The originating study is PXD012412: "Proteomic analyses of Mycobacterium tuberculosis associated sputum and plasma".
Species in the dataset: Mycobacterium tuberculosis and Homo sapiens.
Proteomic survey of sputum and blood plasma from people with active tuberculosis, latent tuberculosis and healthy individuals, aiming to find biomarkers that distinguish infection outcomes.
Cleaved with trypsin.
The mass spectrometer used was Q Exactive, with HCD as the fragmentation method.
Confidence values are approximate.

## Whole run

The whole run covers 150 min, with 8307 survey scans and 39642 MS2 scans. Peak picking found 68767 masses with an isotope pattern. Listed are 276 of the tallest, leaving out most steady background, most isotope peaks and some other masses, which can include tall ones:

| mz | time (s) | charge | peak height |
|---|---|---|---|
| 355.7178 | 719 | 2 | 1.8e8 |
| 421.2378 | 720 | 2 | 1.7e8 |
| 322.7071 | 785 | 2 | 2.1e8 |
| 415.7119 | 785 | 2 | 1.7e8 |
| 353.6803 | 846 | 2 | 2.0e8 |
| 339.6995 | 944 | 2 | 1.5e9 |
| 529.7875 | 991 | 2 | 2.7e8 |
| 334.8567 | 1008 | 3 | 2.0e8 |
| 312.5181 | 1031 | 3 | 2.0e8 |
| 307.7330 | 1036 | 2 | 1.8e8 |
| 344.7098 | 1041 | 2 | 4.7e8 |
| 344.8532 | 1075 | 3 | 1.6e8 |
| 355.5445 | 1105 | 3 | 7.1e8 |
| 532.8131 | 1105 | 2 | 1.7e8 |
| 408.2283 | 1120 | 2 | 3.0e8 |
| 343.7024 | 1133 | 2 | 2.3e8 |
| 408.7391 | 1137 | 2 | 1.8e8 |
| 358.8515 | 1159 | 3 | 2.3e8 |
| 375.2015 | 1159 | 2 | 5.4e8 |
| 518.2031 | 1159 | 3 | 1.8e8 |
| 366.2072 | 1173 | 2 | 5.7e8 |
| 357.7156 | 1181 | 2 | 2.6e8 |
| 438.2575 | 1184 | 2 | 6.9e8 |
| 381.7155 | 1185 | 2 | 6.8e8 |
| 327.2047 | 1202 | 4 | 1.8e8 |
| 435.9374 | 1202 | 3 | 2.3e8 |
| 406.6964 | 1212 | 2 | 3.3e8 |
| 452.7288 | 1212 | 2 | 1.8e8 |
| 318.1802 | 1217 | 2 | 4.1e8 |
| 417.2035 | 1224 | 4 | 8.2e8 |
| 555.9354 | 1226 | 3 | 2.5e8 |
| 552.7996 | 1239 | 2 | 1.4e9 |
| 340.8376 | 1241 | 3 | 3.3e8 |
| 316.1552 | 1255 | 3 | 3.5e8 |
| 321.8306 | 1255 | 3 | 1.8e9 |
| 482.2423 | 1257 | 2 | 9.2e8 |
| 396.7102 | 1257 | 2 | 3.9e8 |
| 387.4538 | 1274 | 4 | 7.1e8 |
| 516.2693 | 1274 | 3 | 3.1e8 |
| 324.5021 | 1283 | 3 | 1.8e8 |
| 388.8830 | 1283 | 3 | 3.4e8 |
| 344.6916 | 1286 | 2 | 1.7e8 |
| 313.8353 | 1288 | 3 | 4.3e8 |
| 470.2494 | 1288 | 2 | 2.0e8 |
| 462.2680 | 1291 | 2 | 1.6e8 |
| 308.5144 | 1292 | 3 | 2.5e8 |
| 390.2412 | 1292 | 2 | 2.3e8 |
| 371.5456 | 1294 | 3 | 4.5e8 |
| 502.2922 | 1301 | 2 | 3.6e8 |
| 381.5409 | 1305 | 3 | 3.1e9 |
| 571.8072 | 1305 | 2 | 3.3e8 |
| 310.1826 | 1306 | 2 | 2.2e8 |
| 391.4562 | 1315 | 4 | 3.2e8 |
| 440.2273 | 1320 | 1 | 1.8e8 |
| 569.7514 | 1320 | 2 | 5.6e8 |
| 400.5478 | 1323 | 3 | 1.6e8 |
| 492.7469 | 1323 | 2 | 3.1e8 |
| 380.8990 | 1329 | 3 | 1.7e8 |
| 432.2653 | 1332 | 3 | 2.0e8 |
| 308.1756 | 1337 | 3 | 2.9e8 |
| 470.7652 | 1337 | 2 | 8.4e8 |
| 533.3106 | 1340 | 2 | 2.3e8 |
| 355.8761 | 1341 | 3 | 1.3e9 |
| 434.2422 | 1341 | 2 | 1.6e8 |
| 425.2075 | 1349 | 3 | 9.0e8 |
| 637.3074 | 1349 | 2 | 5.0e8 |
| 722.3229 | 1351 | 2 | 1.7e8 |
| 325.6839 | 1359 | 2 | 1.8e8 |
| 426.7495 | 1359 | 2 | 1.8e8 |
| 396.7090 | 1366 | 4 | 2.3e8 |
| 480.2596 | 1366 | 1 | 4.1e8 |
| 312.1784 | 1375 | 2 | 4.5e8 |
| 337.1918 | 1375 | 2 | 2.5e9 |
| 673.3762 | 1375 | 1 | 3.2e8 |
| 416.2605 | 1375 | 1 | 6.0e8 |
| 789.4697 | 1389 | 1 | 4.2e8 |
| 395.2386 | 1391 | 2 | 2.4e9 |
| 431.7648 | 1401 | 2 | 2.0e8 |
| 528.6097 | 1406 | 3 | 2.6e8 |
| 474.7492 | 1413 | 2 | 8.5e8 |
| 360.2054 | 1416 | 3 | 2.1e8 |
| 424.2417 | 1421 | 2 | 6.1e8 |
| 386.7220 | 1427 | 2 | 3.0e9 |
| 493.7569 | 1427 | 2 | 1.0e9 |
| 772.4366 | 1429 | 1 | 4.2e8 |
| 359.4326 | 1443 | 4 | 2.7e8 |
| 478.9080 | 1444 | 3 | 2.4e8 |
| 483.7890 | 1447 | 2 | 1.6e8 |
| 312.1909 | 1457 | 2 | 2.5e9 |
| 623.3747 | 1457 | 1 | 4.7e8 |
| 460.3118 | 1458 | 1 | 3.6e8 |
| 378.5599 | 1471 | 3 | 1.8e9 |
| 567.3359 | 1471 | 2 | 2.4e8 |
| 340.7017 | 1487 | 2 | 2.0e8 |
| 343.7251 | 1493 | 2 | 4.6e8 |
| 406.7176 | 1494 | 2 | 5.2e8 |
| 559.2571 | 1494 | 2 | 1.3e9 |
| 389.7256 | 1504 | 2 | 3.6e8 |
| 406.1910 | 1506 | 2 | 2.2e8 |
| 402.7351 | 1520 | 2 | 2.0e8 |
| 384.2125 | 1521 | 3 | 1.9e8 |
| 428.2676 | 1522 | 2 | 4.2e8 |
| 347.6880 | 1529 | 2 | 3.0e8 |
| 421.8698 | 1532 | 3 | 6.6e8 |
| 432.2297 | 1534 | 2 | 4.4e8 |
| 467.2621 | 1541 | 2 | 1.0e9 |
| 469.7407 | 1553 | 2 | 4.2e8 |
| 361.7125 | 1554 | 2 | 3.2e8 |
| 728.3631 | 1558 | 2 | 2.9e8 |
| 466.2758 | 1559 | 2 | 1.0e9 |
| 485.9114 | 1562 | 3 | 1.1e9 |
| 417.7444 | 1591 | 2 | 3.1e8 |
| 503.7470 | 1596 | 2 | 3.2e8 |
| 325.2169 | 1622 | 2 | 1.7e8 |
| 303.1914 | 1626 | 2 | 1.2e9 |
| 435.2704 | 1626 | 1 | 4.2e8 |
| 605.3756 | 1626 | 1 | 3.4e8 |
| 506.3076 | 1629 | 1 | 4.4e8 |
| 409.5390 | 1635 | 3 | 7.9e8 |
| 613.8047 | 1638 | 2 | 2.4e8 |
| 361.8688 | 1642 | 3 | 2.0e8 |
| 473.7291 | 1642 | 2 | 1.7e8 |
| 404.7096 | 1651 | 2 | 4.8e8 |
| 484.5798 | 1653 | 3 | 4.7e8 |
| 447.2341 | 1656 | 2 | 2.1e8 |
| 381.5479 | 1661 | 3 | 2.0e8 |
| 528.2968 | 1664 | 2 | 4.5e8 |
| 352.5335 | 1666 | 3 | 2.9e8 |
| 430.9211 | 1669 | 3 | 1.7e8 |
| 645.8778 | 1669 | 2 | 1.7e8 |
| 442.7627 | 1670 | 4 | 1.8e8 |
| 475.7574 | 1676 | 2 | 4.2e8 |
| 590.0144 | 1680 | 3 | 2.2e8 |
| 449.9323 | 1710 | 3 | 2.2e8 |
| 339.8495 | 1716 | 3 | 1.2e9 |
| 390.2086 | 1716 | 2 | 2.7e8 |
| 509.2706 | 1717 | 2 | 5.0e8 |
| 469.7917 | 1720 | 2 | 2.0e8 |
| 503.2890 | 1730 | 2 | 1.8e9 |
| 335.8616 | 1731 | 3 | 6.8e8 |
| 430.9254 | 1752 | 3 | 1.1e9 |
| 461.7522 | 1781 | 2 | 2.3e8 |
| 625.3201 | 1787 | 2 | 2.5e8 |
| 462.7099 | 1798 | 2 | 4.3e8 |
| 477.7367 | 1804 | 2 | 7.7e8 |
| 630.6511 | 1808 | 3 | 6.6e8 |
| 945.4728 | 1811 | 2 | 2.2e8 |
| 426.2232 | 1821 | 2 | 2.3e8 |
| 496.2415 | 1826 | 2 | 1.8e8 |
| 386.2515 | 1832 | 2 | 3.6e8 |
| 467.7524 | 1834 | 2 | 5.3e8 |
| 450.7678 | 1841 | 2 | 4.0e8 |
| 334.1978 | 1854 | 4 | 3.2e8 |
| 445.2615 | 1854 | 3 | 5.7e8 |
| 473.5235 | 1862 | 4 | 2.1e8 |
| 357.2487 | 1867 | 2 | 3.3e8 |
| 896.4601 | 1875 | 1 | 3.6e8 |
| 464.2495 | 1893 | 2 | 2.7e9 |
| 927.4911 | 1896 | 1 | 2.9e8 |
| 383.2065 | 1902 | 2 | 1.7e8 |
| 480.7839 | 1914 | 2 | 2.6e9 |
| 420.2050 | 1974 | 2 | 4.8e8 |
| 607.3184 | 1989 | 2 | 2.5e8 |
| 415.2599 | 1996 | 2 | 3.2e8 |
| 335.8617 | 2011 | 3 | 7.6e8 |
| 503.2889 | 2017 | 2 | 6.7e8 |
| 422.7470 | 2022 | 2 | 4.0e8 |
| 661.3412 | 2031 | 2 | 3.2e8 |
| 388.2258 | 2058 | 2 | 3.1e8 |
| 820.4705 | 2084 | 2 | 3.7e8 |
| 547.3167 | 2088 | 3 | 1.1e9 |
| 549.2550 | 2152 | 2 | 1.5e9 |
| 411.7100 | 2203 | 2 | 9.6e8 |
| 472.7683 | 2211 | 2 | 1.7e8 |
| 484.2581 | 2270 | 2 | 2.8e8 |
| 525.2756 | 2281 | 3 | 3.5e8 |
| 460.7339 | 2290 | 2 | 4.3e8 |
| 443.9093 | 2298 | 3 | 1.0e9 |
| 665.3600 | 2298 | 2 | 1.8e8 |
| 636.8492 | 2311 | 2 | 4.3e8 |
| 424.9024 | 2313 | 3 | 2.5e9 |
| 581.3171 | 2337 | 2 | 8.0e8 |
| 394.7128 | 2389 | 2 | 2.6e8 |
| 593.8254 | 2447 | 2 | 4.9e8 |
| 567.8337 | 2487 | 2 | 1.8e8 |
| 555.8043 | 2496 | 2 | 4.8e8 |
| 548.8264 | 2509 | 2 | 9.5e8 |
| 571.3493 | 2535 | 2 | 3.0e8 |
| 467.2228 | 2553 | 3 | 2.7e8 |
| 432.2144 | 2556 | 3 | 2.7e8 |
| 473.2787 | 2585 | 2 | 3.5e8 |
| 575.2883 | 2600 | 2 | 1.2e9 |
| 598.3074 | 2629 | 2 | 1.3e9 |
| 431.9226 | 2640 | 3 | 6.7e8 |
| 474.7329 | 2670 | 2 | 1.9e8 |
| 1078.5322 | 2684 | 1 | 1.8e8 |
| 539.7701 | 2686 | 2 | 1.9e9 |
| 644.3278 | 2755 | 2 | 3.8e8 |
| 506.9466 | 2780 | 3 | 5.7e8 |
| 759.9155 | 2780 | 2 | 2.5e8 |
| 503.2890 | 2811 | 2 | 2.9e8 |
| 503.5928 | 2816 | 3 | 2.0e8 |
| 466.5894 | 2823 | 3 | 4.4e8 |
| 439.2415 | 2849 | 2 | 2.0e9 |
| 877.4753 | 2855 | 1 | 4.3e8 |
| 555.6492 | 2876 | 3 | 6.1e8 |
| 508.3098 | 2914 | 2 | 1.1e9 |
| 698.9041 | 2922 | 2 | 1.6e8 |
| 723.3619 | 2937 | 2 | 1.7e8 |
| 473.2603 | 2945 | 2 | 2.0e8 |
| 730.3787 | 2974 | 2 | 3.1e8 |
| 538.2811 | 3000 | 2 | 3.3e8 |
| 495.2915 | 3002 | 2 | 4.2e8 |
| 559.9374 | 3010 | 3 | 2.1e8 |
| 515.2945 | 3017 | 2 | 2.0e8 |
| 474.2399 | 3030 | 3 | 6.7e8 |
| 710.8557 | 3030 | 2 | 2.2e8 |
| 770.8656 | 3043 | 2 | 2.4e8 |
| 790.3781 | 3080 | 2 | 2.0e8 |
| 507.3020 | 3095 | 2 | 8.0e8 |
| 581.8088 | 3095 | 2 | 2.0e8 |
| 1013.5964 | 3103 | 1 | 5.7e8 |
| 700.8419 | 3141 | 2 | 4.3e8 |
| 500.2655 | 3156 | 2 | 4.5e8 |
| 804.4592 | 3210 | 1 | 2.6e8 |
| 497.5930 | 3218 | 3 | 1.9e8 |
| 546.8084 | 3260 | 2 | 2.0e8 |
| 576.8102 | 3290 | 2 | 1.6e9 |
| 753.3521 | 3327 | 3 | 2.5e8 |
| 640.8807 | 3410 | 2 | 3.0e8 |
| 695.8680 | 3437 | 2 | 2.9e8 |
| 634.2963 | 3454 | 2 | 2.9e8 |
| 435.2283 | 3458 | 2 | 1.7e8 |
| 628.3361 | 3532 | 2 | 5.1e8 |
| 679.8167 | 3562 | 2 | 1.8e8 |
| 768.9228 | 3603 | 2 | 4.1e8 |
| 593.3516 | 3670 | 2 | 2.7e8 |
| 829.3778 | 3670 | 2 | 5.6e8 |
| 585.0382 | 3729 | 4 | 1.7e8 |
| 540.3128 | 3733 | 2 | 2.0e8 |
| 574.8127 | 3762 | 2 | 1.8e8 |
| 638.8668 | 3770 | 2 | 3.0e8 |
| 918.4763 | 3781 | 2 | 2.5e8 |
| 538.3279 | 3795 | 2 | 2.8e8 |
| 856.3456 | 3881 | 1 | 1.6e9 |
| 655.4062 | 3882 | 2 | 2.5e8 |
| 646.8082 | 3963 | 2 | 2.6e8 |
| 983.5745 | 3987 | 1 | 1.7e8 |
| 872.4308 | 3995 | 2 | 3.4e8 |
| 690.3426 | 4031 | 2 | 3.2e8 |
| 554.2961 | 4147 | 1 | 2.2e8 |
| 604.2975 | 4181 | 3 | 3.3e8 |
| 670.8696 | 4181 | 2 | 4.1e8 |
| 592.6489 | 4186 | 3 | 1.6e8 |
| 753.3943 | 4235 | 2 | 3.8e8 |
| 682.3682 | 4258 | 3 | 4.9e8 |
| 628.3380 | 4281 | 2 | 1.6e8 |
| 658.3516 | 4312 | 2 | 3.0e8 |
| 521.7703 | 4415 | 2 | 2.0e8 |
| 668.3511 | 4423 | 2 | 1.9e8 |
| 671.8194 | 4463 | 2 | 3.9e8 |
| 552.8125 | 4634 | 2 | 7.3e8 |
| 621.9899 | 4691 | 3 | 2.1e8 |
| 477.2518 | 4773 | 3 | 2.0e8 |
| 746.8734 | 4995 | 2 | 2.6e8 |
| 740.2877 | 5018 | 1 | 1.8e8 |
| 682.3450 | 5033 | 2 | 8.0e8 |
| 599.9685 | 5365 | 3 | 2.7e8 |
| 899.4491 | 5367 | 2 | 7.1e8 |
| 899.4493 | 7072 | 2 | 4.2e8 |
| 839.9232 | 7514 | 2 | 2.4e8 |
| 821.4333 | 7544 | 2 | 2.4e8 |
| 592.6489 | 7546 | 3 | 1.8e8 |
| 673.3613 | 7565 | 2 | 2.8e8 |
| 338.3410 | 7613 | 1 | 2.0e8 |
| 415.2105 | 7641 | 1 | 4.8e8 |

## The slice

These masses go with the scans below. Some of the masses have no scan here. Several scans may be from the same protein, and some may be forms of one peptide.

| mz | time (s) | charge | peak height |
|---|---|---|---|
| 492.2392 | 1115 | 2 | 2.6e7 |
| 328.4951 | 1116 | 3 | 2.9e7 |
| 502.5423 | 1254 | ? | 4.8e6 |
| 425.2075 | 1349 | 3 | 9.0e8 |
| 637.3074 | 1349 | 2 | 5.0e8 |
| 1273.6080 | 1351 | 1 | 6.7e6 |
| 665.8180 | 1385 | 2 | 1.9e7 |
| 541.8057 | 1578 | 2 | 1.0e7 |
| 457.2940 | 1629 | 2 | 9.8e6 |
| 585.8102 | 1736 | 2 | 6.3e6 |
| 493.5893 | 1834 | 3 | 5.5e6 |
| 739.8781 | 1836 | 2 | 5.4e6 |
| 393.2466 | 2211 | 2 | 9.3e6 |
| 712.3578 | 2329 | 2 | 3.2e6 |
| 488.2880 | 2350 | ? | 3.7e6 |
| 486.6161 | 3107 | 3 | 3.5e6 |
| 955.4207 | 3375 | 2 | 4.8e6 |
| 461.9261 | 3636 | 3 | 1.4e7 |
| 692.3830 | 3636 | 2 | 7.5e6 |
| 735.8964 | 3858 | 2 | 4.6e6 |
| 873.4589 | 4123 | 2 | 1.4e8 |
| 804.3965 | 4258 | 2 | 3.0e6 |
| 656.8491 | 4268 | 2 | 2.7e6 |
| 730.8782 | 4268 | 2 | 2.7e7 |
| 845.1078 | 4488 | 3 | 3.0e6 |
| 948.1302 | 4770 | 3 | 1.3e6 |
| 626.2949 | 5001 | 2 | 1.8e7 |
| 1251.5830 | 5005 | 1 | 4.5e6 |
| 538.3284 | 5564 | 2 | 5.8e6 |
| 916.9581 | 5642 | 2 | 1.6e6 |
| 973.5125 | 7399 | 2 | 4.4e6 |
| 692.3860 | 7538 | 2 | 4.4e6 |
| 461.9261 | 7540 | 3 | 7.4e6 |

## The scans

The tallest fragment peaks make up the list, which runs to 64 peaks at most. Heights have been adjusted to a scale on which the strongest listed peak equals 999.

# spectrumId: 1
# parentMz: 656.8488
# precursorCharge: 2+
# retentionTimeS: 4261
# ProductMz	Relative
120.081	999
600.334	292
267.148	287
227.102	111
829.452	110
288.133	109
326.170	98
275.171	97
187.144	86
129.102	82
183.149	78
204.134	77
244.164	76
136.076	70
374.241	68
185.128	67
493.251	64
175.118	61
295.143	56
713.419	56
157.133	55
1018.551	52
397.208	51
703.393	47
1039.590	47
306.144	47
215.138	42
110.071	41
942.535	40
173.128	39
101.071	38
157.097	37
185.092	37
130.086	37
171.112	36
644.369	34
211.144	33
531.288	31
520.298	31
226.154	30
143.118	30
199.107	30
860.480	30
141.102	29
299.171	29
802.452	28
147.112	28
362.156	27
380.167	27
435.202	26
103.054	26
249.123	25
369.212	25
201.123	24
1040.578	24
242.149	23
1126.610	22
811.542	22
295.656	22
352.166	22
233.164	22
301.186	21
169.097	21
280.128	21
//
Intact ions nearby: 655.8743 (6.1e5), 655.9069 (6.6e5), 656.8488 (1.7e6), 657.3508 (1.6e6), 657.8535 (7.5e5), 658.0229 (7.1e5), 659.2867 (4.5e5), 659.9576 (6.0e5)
Rank 1: none found

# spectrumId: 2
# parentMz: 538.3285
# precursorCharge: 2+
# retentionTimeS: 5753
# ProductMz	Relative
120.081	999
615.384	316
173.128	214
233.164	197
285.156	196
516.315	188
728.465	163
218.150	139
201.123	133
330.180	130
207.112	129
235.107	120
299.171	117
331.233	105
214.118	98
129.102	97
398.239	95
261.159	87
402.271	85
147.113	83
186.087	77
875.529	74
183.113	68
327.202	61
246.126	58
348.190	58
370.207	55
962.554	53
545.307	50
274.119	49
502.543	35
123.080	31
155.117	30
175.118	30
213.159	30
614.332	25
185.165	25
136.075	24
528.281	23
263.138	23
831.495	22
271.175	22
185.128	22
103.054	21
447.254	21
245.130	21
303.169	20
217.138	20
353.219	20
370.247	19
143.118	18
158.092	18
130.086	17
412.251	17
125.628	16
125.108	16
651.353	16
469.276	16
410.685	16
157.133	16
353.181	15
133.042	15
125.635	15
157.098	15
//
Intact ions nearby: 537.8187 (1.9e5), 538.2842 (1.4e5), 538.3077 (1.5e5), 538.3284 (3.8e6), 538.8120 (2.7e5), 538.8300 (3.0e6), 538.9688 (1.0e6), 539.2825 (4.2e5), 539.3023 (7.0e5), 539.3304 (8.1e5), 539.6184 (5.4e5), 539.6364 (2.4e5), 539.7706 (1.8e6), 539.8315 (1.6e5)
Rank 1: LSFLVNALAK (0.99)
What each peak is: {"imm F": 120.081, "y1-H2O": 129.102, "y1-NH3": 130.086, "y1": 147.113, "int(AL-CO)": 157.133, "int(NA-CO)": 158.092, "a2": 173.128, "b2-H2O": 183.113, "int(AL)": 185.128, "int(LV-CO)": 185.165, "int(NA)": 186.087, "b2": 201.123, "int(SF-CO)": 207.112, "int(LV)": 213.159, "int(VN)": 214.118, "y2": 218.150, "int(FL-CO)": 233.164, "int(SF)": 235.107, "int(FL)": 261.159, "int(VNA)": 285.156, "int(NAL)": 299.171, "int(LVN)": 327.202, "b3-H2O": 330.180, "y3": 331.233, "b3": 348.190, "int(NALA)": 370.207, "int(LVNA)": 398.239, "y4": 402.271, "y5": 516.315, "y6": 615.384, "y7": 728.465, "y8": 875.529, "y9": 962.554}

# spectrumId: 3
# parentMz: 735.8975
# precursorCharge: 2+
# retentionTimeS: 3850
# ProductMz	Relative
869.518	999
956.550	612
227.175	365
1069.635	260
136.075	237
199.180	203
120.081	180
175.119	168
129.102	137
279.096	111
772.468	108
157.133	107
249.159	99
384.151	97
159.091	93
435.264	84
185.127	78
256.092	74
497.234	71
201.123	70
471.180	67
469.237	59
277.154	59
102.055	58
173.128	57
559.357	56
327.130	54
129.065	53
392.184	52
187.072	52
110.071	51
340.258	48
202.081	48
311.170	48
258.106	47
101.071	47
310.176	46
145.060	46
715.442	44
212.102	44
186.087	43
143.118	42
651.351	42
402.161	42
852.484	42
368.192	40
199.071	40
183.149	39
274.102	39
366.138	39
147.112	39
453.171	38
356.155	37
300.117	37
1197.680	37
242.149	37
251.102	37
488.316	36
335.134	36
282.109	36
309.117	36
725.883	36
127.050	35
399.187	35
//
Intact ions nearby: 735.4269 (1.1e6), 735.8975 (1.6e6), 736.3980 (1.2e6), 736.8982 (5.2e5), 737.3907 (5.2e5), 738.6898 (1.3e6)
Rank 1: GSEGALSPGGVASLLR (0.99)
What each peak is: {"int(GA-CO)": 101.071, "imm E": 102.055, "b2-H2O": 127.050, "int(GA)": 129.065, "b2": 145.060, "int(AL-CO)": 157.133, "int(LS-CO)": 173.128, "y1": 175.119, "int(AL)": 185.127, "int(EG)": 187.072, "int(LL-CO)": 199.180, "int(LS)": 201.123, "int(PGG)": 212.102, "int(LL)": 227.175, "int(GAL)": 242.149, "b3-H2O": 256.092, "int(EGA)": 258.106, "b3": 274.102, "int(PGGV)": 311.170, "b5-H2O": 384.151, "b5": 402.161, "y9(2+)": 435.264, "int(PGGVAS)": 469.237, "y4": 488.316, "b6-H2O": 497.234, "y5": 559.357, "y7": 715.442, "y8": 772.468, "y9-NH3": 852.484, "y9": 869.518, "y10": 956.550, "y11": 1069.635, "y13": 1197.680}

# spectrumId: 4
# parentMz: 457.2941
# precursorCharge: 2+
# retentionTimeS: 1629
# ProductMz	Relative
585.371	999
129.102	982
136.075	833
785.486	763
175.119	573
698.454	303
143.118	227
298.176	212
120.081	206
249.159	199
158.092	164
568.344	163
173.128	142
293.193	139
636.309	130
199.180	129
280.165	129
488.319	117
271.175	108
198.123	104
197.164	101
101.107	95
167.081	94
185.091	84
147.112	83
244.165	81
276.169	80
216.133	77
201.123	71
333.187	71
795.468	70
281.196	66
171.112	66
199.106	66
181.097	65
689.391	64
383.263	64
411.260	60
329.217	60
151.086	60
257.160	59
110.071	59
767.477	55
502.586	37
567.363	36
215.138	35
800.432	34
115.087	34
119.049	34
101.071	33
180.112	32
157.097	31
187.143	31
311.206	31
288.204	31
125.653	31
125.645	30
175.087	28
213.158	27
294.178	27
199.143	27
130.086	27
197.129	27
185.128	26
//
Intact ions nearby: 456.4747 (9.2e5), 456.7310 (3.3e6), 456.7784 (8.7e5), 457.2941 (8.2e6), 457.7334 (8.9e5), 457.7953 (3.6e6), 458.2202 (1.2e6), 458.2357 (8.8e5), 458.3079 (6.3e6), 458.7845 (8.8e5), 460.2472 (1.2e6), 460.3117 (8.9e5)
Rank 1: KSLPSLLR (0.99)
What each peak is: {"a1": 101.107, "int(PS-CO)": 157.097, "y1-NH3": 158.092, "int(PS-H2O)": 167.081, "int(SL-CO)": 173.128, "y1": 175.119, "int(PS)": 185.091, "b2-H2O": 198.123, "b2-NH3": 199.106, "int(SL)": 201.123, "b2": 216.133, "y2-NH3": 271.175, "int(SLP-H2O)": 280.165, "y2": 288.204, "y5(2+)": 293.193, "int(SLP)": 298.176, "b3-H2O": 311.206, "b3": 329.217, "int(LPSL)": 411.260, "y4": 488.319, "y5-H2O": 567.363, "y5-NH3": 568.344, "y5": 585.371, "y6": 698.454, "y7-H2O": 767.477, "y7": 785.486}

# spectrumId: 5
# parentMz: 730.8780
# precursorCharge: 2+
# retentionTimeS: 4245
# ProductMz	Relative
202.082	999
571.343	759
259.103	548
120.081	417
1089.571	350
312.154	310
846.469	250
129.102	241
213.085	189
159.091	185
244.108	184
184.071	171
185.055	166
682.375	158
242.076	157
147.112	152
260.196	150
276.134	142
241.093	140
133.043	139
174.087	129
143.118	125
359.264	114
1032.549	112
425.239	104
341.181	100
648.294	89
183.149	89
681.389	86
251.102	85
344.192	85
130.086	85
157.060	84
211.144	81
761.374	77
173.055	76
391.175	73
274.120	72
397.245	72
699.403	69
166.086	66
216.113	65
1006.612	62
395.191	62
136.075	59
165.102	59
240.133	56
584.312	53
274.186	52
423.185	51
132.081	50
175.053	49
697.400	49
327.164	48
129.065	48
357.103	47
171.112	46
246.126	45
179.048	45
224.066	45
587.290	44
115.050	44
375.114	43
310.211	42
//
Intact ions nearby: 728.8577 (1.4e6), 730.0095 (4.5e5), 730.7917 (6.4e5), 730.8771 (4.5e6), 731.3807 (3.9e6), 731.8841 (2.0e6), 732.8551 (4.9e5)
Rank 1: NSGIGWFQPDVLK (0.99)
What each peak is: {"imm F": 120.081, "y1-H2O": 129.102, "y1-NH3": 130.086, "int(GI-CO)": 143.118, "y1": 147.112, "imm W": 159.091, "int(GI)": 171.112, "a2": 174.087, "b2-H2O": 184.071, "b2-NH3": 185.055, "b2": 202.082, "int(PD)": 213.085, "int(GW-CO)": 216.113, "b3-H2O": 241.093, "b3-NH3": 242.076, "int(GW)": 244.108, "b3": 259.103, "y2": 260.196, "int(FQ)": 276.134, "int(PDV)": 312.154, "y3": 359.264, "int(GWF)": 391.175, "int(PDVL)": 425.239, "y5": 571.343, "y6-H2O": 681.389, "y6-NH3": 682.375, "y6": 699.403, "y7": 846.469, "y8": 1032.549, "y9": 1089.571}

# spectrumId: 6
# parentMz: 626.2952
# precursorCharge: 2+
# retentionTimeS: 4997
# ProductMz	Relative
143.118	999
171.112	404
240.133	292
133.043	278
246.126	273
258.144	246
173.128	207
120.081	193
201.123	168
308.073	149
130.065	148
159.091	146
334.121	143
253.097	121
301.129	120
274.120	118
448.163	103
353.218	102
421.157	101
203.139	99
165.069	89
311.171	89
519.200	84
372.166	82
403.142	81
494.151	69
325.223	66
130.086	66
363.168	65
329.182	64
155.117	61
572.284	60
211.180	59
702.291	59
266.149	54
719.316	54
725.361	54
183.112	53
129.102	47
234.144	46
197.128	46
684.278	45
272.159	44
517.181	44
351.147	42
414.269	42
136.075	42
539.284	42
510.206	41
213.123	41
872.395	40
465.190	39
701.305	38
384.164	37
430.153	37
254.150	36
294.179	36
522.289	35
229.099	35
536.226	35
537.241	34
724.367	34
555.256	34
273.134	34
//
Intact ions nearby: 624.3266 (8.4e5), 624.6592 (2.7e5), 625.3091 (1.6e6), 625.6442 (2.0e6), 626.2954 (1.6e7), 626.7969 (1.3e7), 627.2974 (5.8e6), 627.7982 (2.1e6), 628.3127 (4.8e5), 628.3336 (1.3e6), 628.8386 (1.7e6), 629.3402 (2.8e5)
Rank 1: GISLANWM[Oxidation]C[Carbamidomethyl]LA (0.99)
What each peak is: {"imm C(cam)": 133.043, "a2": 143.118, "imm W": 159.091, "b2": 171.112, "y2": 203.139, "b3-H2O": 240.133, "int(SLA-H2O)": 254.150, "b3": 258.144, "int(SLA)": 272.159, "b4-H2O": 353.218, "y3": 363.168, "int(ANW)": 372.166, "int(M[Oxidation]C[Carbamidomethyl]L)": 421.157, "int(NWM[Oxidation])": 448.163, "int(WM[Oxidation]C[Carbamidomethyl])": 494.151, "y4": 510.206, "int(ANWM[Oxidation])": 519.200, "b6-NH3": 539.284, "b7-NH3": 725.361, "b8-NH3": 872.395}

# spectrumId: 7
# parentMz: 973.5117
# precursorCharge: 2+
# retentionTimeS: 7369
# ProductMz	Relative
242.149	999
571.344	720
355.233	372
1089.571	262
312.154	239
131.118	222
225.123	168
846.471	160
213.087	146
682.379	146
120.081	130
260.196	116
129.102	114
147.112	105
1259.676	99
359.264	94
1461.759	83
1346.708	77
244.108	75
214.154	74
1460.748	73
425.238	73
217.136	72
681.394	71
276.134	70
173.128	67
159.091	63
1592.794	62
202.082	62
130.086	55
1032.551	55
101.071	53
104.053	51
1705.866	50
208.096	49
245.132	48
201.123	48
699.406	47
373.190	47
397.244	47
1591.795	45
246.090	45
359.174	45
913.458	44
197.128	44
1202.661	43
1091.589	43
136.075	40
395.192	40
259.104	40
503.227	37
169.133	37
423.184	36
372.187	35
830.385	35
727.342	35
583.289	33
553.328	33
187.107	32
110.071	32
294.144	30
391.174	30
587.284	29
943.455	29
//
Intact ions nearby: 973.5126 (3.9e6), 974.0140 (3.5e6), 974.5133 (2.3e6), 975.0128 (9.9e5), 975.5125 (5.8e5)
Against scan 5, this peptide measures about 485.27 Da heavier. Recurring here: that scan's y1, y2, y3, y5, y6, y7, y8 and y9.
Rank 1: IQLMNSGIGWFQPDVLK (0.99)
What each peak is: {"imm Q": 101.071, "imm M": 104.053, "imm F": 120.081, "y1-H2O": 129.102, "y1-NH3": 130.086, "y1": 147.112, "imm W": 159.091, "int(NS)": 202.082, "int(PD)": 213.087, "a2": 214.154, "int(LM-CO)": 217.136, "b2-NH3": 225.123, "b2": 242.149, "int(GW)": 244.108, "int(LM)": 245.132, "int(MN)": 246.090, "int(NSG)": 259.104, "y2": 260.196, "int(FQ)": 276.134, "int(PDV)": 312.154, "b3": 355.233, "int(LMN)": 359.174, "y3": 359.264, "int(NSGI)": 372.187, "int(QLM)": 373.190, "int(GWF)": 391.174, "int(PDVL)": 425.238, "y5-H2O": 553.328, "y5": 571.344, "b5-NH3": 583.289, "y6-H2O": 681.394, "y6-NH3": 682.379, "y6": 699.406, "b7-NH3": 727.342, "y7": 846.471, "y8": 1032.551, "y9": 1089.571, "y10": 1202.661, "y11": 1259.676, "y12": 1346.708, "y13": 1460.748, "y13+i": 1461.759, "y14": 1591.795, "y14+i": 1592.794}

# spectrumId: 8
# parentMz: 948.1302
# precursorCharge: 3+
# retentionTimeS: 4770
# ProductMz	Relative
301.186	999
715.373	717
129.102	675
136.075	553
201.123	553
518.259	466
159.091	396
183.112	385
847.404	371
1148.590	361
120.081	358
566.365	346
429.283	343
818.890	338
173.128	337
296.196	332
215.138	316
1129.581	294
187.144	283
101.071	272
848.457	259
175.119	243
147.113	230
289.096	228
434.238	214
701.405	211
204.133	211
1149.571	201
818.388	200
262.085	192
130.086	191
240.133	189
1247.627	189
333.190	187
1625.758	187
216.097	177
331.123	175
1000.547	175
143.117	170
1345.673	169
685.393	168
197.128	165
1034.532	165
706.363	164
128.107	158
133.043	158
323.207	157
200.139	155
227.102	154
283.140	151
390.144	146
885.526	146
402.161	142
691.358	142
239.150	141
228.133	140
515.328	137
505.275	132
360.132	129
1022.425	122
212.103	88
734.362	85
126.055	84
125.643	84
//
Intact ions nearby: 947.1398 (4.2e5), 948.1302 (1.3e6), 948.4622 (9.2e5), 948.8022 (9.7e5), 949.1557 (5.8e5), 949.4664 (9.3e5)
Rank 1: VTITC[Carbamidomethyl]QASQDISNYLNWYQQKPGK (0.90)
What each peak is: {"imm Q": 101.071, "y1-H2O": 129.102, "y1-NH3": 130.086, "imm C(cam)": 133.043, "imm Y": 136.075, "y1": 147.113, "imm W": 159.091, "a2": 173.128, "b2-H2O": 183.112, "b2": 201.123, "y2": 204.133, "b3-H2O": 296.196, "y3": 301.186, "int(SQD)": 331.123, "int(C[Carbamidomethyl]QA)": 360.132, "int(TC[Carbamidomethyl]Q)": 390.144, "int(ASQD)": 402.161, "y4": 429.283, "y6": 685.393, "y7": 848.457, "y8": 1034.532, "y9": 1148.590}

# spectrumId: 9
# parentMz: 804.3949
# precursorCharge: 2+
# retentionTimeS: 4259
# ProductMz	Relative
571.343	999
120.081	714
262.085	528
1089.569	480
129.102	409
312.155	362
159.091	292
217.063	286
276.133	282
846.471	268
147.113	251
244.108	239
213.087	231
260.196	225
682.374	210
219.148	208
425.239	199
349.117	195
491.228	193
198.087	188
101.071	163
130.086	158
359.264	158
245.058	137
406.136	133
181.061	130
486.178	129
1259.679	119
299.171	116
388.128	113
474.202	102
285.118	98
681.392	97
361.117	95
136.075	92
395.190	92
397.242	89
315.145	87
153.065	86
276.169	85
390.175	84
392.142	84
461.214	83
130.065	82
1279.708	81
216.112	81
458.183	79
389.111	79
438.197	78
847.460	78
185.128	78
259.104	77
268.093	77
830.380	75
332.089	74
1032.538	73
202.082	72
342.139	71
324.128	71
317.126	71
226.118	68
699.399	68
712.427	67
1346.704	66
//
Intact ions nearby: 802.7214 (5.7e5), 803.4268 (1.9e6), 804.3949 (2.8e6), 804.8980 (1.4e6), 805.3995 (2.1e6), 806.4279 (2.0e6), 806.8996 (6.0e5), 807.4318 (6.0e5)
Relative to scan 5, the neutral mass is about 147.03 Da heavier. Recurring here: scan 5's y1, y2, y3, y5, y6, y7, y8 and y9. Moved by the same mass: scan 5's b2 to 349.117 (b3 here), b3 to 406.136 (b4 here).
Rank 1: M[Oxidation]NSGIGWFQPDVLK (0.99)
What each peak is: {"imm Q": 101.071, "imm F": 120.081, "y1-H2O": 129.102, "y1-NH3": 130.086, "y1": 147.113, "imm W": 159.091, "b2-CH4SO": 198.087, "int(NS)": 202.082, "int(PD)": 213.087, "int(GW-CO)": 216.112, "int(QP)": 226.118, "int(GW)": 244.108, "b2-NH3": 245.058, "int(NSG)": 259.104, "y2": 260.196, "b2": 262.085, "int(FQ)": 276.133, "b3-CH4SO": 285.118, "int(PDV)": 312.155, "b3-NH3": 332.089, "b4-CH4SO": 342.139, "b3": 349.117, "y3": 359.264, "b4-H2O": 388.128, "b4-NH3": 389.111, "b4": 406.136, "int(PDVL)": 425.239, "y5": 571.343, "y6-H2O": 681.392, "y6-NH3": 682.374, "y6": 699.399, "y7": 846.471, "y8": 1032.538, "y9": 1089.569, "y11": 1259.679, "y12": 1346.704}

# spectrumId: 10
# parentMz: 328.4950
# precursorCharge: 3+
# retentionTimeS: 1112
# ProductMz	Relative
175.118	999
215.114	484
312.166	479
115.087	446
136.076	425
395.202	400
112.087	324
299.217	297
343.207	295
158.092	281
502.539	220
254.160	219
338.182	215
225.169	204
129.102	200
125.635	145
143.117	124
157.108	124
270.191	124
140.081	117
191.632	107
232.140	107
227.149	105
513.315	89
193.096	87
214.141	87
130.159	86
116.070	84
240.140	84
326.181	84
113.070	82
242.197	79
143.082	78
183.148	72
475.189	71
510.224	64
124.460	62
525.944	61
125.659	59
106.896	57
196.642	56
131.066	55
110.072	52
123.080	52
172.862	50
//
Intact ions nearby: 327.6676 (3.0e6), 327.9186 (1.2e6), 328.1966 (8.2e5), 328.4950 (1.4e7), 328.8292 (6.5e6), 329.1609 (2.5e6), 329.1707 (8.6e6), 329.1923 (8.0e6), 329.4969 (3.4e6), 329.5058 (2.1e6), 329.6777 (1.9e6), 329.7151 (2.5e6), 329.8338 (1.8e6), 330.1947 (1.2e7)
Rank 1: RLGM[Oxidation]DGYR (0.99)
What each peak is: {"imm R-NH3": 112.087, "imm Y": 136.076, "y1-H2O": 157.108, "y1-NH3": 158.092, "y1": 175.118, "a2": 242.197, "b2": 270.191, "a3": 299.217, "y2": 338.182, "y3": 395.202, "y4": 510.224}

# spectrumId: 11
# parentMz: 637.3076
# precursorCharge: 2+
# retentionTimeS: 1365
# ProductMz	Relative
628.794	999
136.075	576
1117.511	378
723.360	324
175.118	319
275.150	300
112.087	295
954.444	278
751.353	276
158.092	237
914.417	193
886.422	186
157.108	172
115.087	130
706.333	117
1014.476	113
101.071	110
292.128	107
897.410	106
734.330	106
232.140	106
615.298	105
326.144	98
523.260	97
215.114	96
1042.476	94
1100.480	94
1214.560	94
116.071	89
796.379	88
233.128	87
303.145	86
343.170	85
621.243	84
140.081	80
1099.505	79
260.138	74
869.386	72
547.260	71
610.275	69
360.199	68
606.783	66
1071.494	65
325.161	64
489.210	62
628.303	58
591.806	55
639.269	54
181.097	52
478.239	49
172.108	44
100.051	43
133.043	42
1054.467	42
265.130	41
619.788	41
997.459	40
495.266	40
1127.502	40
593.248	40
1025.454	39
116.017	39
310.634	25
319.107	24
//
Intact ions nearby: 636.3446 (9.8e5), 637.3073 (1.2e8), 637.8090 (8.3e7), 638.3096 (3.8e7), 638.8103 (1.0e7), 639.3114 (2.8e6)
Rank 1: RYGTC[Carbamidomethyl]IYQGR (0.99)
What each peak is: {"imm Q": 101.071, "imm R-NH3": 112.087, "imm C(cam)": 133.043, "imm Y": 136.075, "y1-H2O": 157.108, "y1-NH3": 158.092, "y1": 175.118, "y2-NH3": 215.114, "y2": 232.140, "int(YQ)": 292.128, "b2-NH3": 303.145, "b5-H2O(2+)": 310.634, "int(GTC[Carbamidomethyl])": 319.107, "y3-NH3": 343.170, "y3": 360.199, "b4": 478.239, "y4": 523.260, "b5-NH3": 621.243, "prec-H2O(2+)": 628.303, "prec-NH3(2+)": 628.794, "a6": 723.360, "b6-NH3": 734.330, "b6": 751.353, "y6": 796.379, "a7": 886.422, "b7": 914.417, "y8": 954.444, "a8": 1014.476, "b8-NH3": 1025.454, "b8": 1042.476, "b9": 1099.505, "y9-NH3": 1100.480, "y9": 1117.511}

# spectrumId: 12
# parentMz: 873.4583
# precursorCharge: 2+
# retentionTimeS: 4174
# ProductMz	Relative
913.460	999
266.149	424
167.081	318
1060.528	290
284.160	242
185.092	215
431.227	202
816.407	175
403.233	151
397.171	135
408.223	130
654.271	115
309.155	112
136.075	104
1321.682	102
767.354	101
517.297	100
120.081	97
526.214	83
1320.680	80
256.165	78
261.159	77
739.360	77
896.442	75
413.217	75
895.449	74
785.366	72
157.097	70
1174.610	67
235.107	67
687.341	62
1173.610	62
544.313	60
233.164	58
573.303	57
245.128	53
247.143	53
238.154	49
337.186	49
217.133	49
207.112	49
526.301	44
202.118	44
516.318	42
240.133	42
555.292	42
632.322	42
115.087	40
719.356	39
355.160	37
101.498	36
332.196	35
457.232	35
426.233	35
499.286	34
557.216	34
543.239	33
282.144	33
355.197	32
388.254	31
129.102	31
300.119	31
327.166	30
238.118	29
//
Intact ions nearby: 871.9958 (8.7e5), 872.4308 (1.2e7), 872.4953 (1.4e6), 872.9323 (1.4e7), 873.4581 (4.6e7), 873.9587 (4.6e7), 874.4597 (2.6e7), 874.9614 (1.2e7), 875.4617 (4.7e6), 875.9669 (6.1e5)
Rank 1: not identified

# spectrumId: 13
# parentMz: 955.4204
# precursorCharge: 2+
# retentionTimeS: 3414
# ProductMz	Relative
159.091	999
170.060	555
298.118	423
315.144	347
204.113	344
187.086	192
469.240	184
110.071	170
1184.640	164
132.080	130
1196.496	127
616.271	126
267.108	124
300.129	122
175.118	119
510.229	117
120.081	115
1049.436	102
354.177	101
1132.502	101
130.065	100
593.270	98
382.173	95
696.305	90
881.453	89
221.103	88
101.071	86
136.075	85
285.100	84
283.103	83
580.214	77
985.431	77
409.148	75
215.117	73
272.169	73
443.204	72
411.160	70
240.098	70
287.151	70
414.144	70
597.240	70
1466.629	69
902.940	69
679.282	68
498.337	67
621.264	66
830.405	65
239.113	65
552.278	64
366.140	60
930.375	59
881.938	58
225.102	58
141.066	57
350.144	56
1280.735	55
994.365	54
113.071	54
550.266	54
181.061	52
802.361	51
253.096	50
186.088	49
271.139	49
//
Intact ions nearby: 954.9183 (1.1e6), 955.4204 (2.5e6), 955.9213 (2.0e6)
Rank 1: WQEGNVFSC[Carbamidomethyl]SVM[Oxidation]HEAL (0.85)
What each peak is: {"imm Q": 101.071, "imm H": 110.071, "imm F": 120.081, "imm W": 159.091, "int(GNV)": 271.139, "a2": 287.151, "b2-NH3": 298.118, "b2": 315.144, "int(M[Oxidation]HE)": 414.144, "y4": 469.240, "b5-H2O": 597.240, "y5": 616.271, "b6-H2O": 696.305, "y7": 802.361, "y9-CH4SO": 985.431, "y9": 1049.436, "y10-CH4SO": 1132.502, "y10": 1196.496, "y13": 1466.629}

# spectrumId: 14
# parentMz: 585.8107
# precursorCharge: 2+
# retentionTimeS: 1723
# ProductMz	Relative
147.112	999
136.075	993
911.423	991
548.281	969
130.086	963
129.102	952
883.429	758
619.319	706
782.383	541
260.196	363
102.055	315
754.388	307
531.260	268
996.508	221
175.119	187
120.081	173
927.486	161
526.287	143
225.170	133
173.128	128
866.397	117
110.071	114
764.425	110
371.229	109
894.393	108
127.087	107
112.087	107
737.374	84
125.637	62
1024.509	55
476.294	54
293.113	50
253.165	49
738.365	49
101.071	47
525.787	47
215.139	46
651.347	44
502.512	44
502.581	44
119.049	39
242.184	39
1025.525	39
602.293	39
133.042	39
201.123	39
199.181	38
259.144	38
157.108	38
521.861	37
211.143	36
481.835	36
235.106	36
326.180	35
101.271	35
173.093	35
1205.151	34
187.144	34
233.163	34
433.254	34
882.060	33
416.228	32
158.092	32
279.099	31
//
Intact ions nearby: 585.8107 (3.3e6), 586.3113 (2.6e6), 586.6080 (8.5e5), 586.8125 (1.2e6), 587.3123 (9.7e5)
Rank 1: RLYDAYELK (0.99)
What each peak is: {"imm E": 102.055, "imm R-NH3": 112.087, "y1-H2O": 129.102, "y1-NH3": 130.086, "imm Y": 136.075, "y1": 147.112, "int(AY)": 235.106, "y2-H2O": 242.184, "b2-NH3": 253.165, "y2": 260.196, "int(YD)": 279.099, "int(YE)": 293.113, "y3-H2O": 371.229, "b3-NH3": 416.228, "b3": 433.254, "b4-NH3": 531.260, "b4": 548.281, "b5-NH3": 602.293, "b5": 619.319, "y6": 738.365, "a6": 754.388, "b6": 782.383, "a7": 883.429, "b7-NH3": 894.393, "b7": 911.423, "y8-H2O": 996.508, "b8": 1024.509}

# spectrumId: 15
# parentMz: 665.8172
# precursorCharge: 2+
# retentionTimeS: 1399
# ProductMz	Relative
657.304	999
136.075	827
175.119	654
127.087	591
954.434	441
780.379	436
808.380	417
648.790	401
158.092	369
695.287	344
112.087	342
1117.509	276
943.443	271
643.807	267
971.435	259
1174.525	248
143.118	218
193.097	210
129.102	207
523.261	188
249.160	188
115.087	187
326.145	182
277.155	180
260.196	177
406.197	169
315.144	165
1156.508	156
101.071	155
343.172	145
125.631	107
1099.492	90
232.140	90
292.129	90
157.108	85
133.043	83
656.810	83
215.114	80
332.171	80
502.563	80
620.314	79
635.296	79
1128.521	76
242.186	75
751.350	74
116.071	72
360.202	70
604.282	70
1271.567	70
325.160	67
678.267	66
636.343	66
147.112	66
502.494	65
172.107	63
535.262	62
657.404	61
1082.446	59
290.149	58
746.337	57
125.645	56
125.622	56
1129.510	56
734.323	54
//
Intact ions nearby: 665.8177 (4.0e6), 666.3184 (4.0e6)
Rank 1: [Carbamidomethyl]-RYGTC[Carbamidomethyl]IYQGR (0.40)
What each peak is: {"imm Q": 101.071, "imm R-NH3": 112.087, "imm C(cam)": 133.043, "imm Y": 136.075, "y1-H2O": 157.108, "y1-NH3": 158.092, "y1": 175.119, "y2-NH3": 215.114, "y2": 232.140, "int(IY-CO)": 249.160, "int(IY)": 277.155, "int(YQ)": 292.129, "y3-NH3": 343.172, "y3": 360.202, "y4": 523.261, "b4": 535.262, "y5": 636.343, "prec-H2O(2+)": 656.810, "prec-NH3(2+)": 657.304, "b5-NH3": 678.267, "b5": 695.287, "a6": 780.379, "b6": 808.380, "a7": 943.443, "y8": 954.434, "b7": 971.435, "b8": 1099.492, "y9": 1117.509, "a9": 1128.521, "b9": 1156.508}

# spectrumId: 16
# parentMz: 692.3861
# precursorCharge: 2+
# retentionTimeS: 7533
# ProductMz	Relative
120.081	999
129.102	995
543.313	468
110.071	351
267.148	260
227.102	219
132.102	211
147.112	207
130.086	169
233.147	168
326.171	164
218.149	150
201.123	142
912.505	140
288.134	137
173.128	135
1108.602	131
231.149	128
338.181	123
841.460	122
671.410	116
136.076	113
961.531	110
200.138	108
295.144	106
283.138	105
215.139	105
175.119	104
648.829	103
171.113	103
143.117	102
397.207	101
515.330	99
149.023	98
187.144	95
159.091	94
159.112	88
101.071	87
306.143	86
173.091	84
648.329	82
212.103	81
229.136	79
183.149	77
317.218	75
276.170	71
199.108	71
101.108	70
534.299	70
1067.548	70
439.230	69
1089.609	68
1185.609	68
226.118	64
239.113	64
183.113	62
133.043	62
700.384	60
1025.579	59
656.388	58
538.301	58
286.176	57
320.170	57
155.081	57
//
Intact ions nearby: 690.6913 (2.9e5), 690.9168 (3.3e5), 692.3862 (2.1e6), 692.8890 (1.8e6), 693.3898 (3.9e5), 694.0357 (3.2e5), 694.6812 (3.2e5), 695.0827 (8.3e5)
Rank 1: KFFGTFLPEVAK (0.99)
What each peak is: {"a1": 101.108, "imm F": 120.081, "y1-H2O": 129.102, "y1-NH3": 130.086, "y1": 147.112, "y2-H2O": 200.138, "y2-NH3": 201.123, "y2": 218.149, "b2": 276.170, "int(FGT-H2O)": 288.134, "int(FGT)": 306.143, "y3": 317.218, "int(PEV)": 326.171, "int(PEVA)": 397.207, "y5": 543.313, "b7": 841.460, "y9": 961.531, "b9": 1067.548, "y10": 1108.602}

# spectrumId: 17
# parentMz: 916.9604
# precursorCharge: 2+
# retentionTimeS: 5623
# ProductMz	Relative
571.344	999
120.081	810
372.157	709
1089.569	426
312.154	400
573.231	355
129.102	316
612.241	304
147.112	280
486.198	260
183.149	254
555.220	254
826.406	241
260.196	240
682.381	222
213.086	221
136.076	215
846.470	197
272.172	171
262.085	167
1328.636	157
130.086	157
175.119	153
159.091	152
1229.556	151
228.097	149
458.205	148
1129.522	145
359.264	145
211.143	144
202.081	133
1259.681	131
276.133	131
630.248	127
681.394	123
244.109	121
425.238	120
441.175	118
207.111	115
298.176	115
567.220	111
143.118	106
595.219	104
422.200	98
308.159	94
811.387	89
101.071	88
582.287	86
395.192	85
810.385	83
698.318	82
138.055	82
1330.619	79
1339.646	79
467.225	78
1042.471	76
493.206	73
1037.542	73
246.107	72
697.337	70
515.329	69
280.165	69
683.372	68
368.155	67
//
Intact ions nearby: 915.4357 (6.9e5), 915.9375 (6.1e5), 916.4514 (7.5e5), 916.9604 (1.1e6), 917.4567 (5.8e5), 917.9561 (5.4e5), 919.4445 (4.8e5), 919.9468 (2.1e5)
Against scan 7, this peptide measures about 113.10 Da lighter. Recurring here: that scan's y1, y2, y3, y5, y7, y9 and y11.
Rank 1: QLMNSGIGWFQPDVLK (0.80)
What each peak is: {"a1": 101.071, "imm F": 120.081, "y1-H2O": 129.102, "y1-NH3": 130.086, "y1": 147.112, "imm W": 159.091, "y2": 260.196, "int(PDV)": 312.154, "y3": 359.264, "int(PDVL)": 425.238, "y5": 571.344, "y6-H2O": 681.394, "y6-NH3": 682.381, "y7": 846.470, "y9": 1089.569, "y11": 1259.681}

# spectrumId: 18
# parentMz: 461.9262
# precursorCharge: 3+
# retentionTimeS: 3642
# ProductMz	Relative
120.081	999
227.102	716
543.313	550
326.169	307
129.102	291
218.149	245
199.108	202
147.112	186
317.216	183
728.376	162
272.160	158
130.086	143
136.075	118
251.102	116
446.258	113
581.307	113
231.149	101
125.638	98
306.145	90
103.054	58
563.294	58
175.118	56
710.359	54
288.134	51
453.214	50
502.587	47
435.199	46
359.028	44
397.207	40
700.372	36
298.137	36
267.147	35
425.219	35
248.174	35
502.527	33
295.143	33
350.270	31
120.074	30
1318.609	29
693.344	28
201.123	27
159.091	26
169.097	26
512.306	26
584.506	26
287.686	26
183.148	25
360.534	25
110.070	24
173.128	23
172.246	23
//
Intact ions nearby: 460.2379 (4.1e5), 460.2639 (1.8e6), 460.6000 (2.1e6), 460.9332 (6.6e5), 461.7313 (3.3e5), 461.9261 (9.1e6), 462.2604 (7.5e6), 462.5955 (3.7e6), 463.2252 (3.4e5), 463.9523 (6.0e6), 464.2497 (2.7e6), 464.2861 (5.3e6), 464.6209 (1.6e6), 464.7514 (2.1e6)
The same neutral mass as scan 16, in a different charge state, but 65 min earlier. The peaks in common include that scan's y1, y2, y3 and y5.
Rank 1: KFFGTFLPEVAK (0.99)
What each peak is: {"imm F": 120.081, "y1-H2O": 129.102, "y1-NH3": 130.086, "y1": 147.112, "int(PE-CO)": 199.108, "y2-NH3": 201.123, "y2": 218.149, "int(PE)": 227.102, "a2": 248.174, "int(FF-CO)": 267.147, "y5(2+)": 272.160, "int(FGT-H2O)": 288.134, "int(FF)": 295.143, "int(FGT)": 306.145, "y3": 317.216, "int(PEV)": 326.169, "int(PEVA)": 397.207, "y4": 446.258, "int(FFGT)": 453.214, "y5": 543.313, "b5-H2O": 563.294, "b5": 581.307, "b6-H2O": 710.359, "b6": 728.376}

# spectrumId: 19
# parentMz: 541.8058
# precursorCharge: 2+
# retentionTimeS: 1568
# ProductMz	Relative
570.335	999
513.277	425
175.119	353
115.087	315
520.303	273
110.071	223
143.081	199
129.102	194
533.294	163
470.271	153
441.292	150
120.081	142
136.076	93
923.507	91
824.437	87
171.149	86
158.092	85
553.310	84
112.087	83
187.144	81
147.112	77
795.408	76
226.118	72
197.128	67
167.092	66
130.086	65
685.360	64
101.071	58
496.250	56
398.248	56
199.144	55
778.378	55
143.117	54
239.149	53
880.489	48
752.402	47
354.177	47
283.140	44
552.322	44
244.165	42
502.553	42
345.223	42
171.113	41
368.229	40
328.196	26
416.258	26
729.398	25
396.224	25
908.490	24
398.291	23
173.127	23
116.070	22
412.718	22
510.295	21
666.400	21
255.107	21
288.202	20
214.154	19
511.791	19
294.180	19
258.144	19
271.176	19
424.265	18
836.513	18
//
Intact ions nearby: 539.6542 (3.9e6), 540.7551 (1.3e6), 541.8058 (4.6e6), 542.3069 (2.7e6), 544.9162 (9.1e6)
Rank 1: RDVVHSTLR (0.90)
What each peak is: {"imm H": 110.071, "imm R-NH3": 112.087, "y1-NH3": 158.092, "y1": 175.119, "b2-NH3": 255.107, "y2-NH3": 271.176, "y2": 288.202, "b3-NH3": 354.177, "b4": 470.271, "prec-NH3(2+)": 533.294, "b7-NH3": 778.378, "b7": 795.408, "b8": 908.490}

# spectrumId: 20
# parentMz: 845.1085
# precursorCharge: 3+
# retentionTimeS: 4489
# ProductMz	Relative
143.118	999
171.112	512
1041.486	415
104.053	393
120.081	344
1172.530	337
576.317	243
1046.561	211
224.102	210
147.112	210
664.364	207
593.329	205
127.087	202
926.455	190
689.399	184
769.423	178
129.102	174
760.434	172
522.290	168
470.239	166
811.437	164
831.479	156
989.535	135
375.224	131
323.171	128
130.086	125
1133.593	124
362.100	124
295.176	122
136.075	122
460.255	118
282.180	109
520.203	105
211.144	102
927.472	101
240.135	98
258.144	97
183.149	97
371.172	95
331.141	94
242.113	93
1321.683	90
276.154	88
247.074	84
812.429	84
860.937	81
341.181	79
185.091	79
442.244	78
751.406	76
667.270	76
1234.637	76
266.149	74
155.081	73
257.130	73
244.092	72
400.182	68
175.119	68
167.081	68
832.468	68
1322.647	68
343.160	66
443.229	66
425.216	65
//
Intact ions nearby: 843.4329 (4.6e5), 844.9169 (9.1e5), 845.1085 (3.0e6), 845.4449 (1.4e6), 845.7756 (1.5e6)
Rank 1: PSVFPLAPC[Carbamidomethyl]SRSTSGGTAALGC[Carbamidomethyl]LVK (0.90)
What each peak is: {"imm F": 120.081, "y1-H2O": 129.102, "y1-NH3": 130.086, "y1": 147.112, "b2-H2O": 167.081, "b2": 185.091, "b3-H2O": 266.149, "int(PLA)": 282.180, "int(LGC[Carbamidomethyl])": 331.141, "y5": 576.317, "y6": 689.399, "y7": 760.434, "y8": 831.479, "y10": 989.535, "y11": 1046.561, "y12": 1133.593, "y13": 1234.637, "y14": 1321.683}

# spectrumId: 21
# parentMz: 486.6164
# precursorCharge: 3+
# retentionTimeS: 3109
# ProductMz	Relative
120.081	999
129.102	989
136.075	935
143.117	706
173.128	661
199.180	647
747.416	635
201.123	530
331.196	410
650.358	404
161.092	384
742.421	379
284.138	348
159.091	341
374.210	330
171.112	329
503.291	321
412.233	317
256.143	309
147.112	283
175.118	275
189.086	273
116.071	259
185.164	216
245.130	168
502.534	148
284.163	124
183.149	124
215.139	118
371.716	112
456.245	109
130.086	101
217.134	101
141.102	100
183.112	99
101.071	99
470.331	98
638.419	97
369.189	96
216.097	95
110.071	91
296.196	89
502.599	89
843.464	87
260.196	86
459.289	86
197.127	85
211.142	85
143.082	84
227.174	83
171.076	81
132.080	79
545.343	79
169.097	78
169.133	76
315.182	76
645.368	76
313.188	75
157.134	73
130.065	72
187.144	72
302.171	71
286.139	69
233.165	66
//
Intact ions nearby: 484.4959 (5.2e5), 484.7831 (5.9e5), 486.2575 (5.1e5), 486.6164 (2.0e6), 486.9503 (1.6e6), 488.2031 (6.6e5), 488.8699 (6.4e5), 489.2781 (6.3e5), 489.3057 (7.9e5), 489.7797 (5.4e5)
Rank 1: TSIISLTPWKPSK (0.99)
What each peak is: {"y1-H2O": 129.102, "y1-NH3": 130.086, "y1": 147.112, "imm W": 159.091, "a2": 161.092, "b2-H2O": 171.076, "b2": 189.086, "b3-H2O": 284.163, "b3": 302.171, "y3-H2O": 313.188, "y3": 331.196, "y6(2+)": 371.716, "y4": 459.289, "y5": 645.368, "y6": 742.421, "y7": 843.464}

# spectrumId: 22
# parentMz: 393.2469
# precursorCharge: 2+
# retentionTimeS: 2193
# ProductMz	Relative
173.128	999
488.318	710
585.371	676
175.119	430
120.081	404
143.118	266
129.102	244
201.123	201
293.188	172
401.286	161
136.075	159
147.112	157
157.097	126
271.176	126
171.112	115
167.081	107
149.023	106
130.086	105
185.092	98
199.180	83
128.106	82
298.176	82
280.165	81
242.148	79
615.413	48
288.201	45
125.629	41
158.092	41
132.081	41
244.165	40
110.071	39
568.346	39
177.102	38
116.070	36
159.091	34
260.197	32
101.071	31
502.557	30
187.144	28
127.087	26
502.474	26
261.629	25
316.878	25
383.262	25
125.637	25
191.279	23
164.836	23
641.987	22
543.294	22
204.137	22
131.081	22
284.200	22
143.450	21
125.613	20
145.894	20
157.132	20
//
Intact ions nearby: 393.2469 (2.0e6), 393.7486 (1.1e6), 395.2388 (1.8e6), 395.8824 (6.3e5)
Compared with scan 4, the neutral mass is about 128.09 Da lighter. Shared peaks include scan 4's y1, y2, y4, y5 and y5(2+). Shifted by that mass: scan 4's b3 to 201.123 (b2 here).
Rank 1: SLPSLLR (0.95)
What each peak is: {"int(PS-CO)": 157.097, "y1-NH3": 158.092, "int(PS-H2O)": 167.081, "a2": 173.128, "y1": 175.119, "int(PS)": 185.092, "b2": 201.123, "y2-NH3": 271.176, "b3-H2O": 280.165, "y2": 288.201, "y5(2+)": 293.188, "b3": 298.176, "y3": 401.286, "y4": 488.318, "y5-NH3": 568.346, "y5": 585.371}

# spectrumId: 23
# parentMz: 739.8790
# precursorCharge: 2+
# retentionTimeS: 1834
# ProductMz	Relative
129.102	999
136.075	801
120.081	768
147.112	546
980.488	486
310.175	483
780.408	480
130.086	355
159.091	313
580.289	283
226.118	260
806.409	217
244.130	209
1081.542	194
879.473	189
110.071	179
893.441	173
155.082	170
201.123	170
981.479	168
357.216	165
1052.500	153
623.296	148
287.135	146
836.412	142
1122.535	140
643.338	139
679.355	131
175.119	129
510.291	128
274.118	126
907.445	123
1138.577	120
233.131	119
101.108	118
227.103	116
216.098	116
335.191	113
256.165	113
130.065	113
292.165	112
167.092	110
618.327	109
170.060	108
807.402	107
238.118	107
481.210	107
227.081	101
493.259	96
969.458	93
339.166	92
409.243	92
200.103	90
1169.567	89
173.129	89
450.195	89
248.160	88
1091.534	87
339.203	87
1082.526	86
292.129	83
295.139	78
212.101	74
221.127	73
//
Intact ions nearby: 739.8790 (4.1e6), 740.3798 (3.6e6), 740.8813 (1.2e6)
Rank 1: KDISQAYYTVYK (0.99)
What each peak is: {"a1": 101.108, "y1-H2O": 129.102, "y1-NH3": 130.086, "imm Y": 136.075, "y1": 147.112, "b2-H2O": 226.118, "b2-NH3": 227.103, "b2": 244.130, "int(SQA)": 287.135, "y2-H2O": 292.165, "y2": 310.175, "b3-H2O": 339.203, "b3": 357.216, "y3": 409.243, "int(SQAY)": 450.195, "y4-NH3": 493.259, "y4": 510.291, "y10(2+)": 618.327, "b6": 643.338, "b7": 806.409, "y6": 836.412, "y7": 907.445, "b8": 969.458, "b9-H2O": 1052.500, "y9": 1122.535, "b10": 1169.567}

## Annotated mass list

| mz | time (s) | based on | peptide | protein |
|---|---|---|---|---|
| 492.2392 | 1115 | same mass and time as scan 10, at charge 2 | RLGM[Oxidation]DGYR | LYZ |
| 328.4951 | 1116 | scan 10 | RLGM[Oxidation]DGYR | LYZ |
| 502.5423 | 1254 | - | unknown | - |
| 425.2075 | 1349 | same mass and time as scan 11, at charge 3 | RYGTC[Carbamidomethyl]IYQGR | DEFA3 (or a close relative) |
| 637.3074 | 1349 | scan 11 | RYGTC[Carbamidomethyl]IYQGR | DEFA3 (or a close relative) |
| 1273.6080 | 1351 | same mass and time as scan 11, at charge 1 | RYGTC[Carbamidomethyl]IYQGR | DEFA3 (or a close relative) |
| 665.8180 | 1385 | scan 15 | [Carbamidomethyl]-RYGTC[Carbamidomethyl]IYQGR (only a guess) | DEFA3 (or a close relative), if the peptide is right |
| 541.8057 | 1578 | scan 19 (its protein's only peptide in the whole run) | RDVVHSTLR | TRMT10A (rests on one peptide) |
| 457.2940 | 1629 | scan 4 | KSLPSLLR | C5AR1 |
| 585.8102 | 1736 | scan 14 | RLYDAYELK | ANXA5 |
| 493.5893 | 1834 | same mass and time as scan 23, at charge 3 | KDISQAYYTVYK | ANXA3 |
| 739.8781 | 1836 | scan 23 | KDISQAYYTVYK | ANXA3 |
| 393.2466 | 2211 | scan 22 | SLPSLLR | C5AR1 (or a close relative) |
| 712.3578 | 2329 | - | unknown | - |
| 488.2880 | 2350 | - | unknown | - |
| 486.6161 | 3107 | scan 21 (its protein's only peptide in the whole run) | TSIISLTPWKPSK | EVI2B (rests on one peptide) |
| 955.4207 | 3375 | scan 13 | WQEGNVFSC[Carbamidomethyl]SVM[Oxidation]HEAL | IGHG4 |
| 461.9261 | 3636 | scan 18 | KFFGTFLPEVAK | BPI |
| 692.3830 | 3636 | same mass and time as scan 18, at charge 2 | KFFGTFLPEVAK | BPI |
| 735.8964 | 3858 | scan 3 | GSEGALSPGGVASLLR | C4B (or a close relative) |
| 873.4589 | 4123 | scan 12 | unknown | - |
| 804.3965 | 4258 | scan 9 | M[Oxidation]NSGIGWFQPDVLK | BPIFB1 |
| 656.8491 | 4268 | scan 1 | unknown | - |
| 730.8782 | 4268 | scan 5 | NSGIGWFQPDVLK | BPIFB1 |
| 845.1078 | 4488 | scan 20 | PSVFPLAPC[Carbamidomethyl]SRSTSGGTAALGC[Carbamidomethyl]LVK | IGHG3 |
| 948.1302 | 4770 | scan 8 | VTITC[Carbamidomethyl]QASQDISNYLNWYQQKPGK | IGKV1-33 |
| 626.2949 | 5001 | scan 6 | GISLANWM[Oxidation]C[Carbamidomethyl]LA | LYZ |
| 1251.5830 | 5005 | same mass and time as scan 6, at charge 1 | GISLANWM[Oxidation]C[Carbamidomethyl]LA | LYZ |
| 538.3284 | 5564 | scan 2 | LSFLVNALAK | BPIFB1 |
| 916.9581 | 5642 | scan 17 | QLMNSGIGWFQPDVLK (uncertain) | BPIFB1, if the peptide is right |
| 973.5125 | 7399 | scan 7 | IQLMNSGIGWFQPDVLK | BPIFB1 |
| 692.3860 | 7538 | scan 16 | KFFGTFLPEVAK | BPI |
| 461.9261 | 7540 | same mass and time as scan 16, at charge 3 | KFFGTFLPEVAK | BPI |

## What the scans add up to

- Scans 2, 5, 7 and 9: 4 peptides of BPI fold-containing family B member 1 (BPIFB1, Q8TDL5). These scans cover residues 173-182 and 407-423 of its 484 residues. Scan 17 may belong here too.
- Scans 4 and 22: 2 peptides of C5a anaphylatoxin chemotactic receptor 1 (C5AR1, P21730). These scans cover residues 313-320 of its 350 residues. 1 of the peptides could also come from a close relative.
- Scans 6 and 10: 2 peptides of Lysozyme C (LYZ, P61626). These scans cover residues 32-50 of its 148 residues.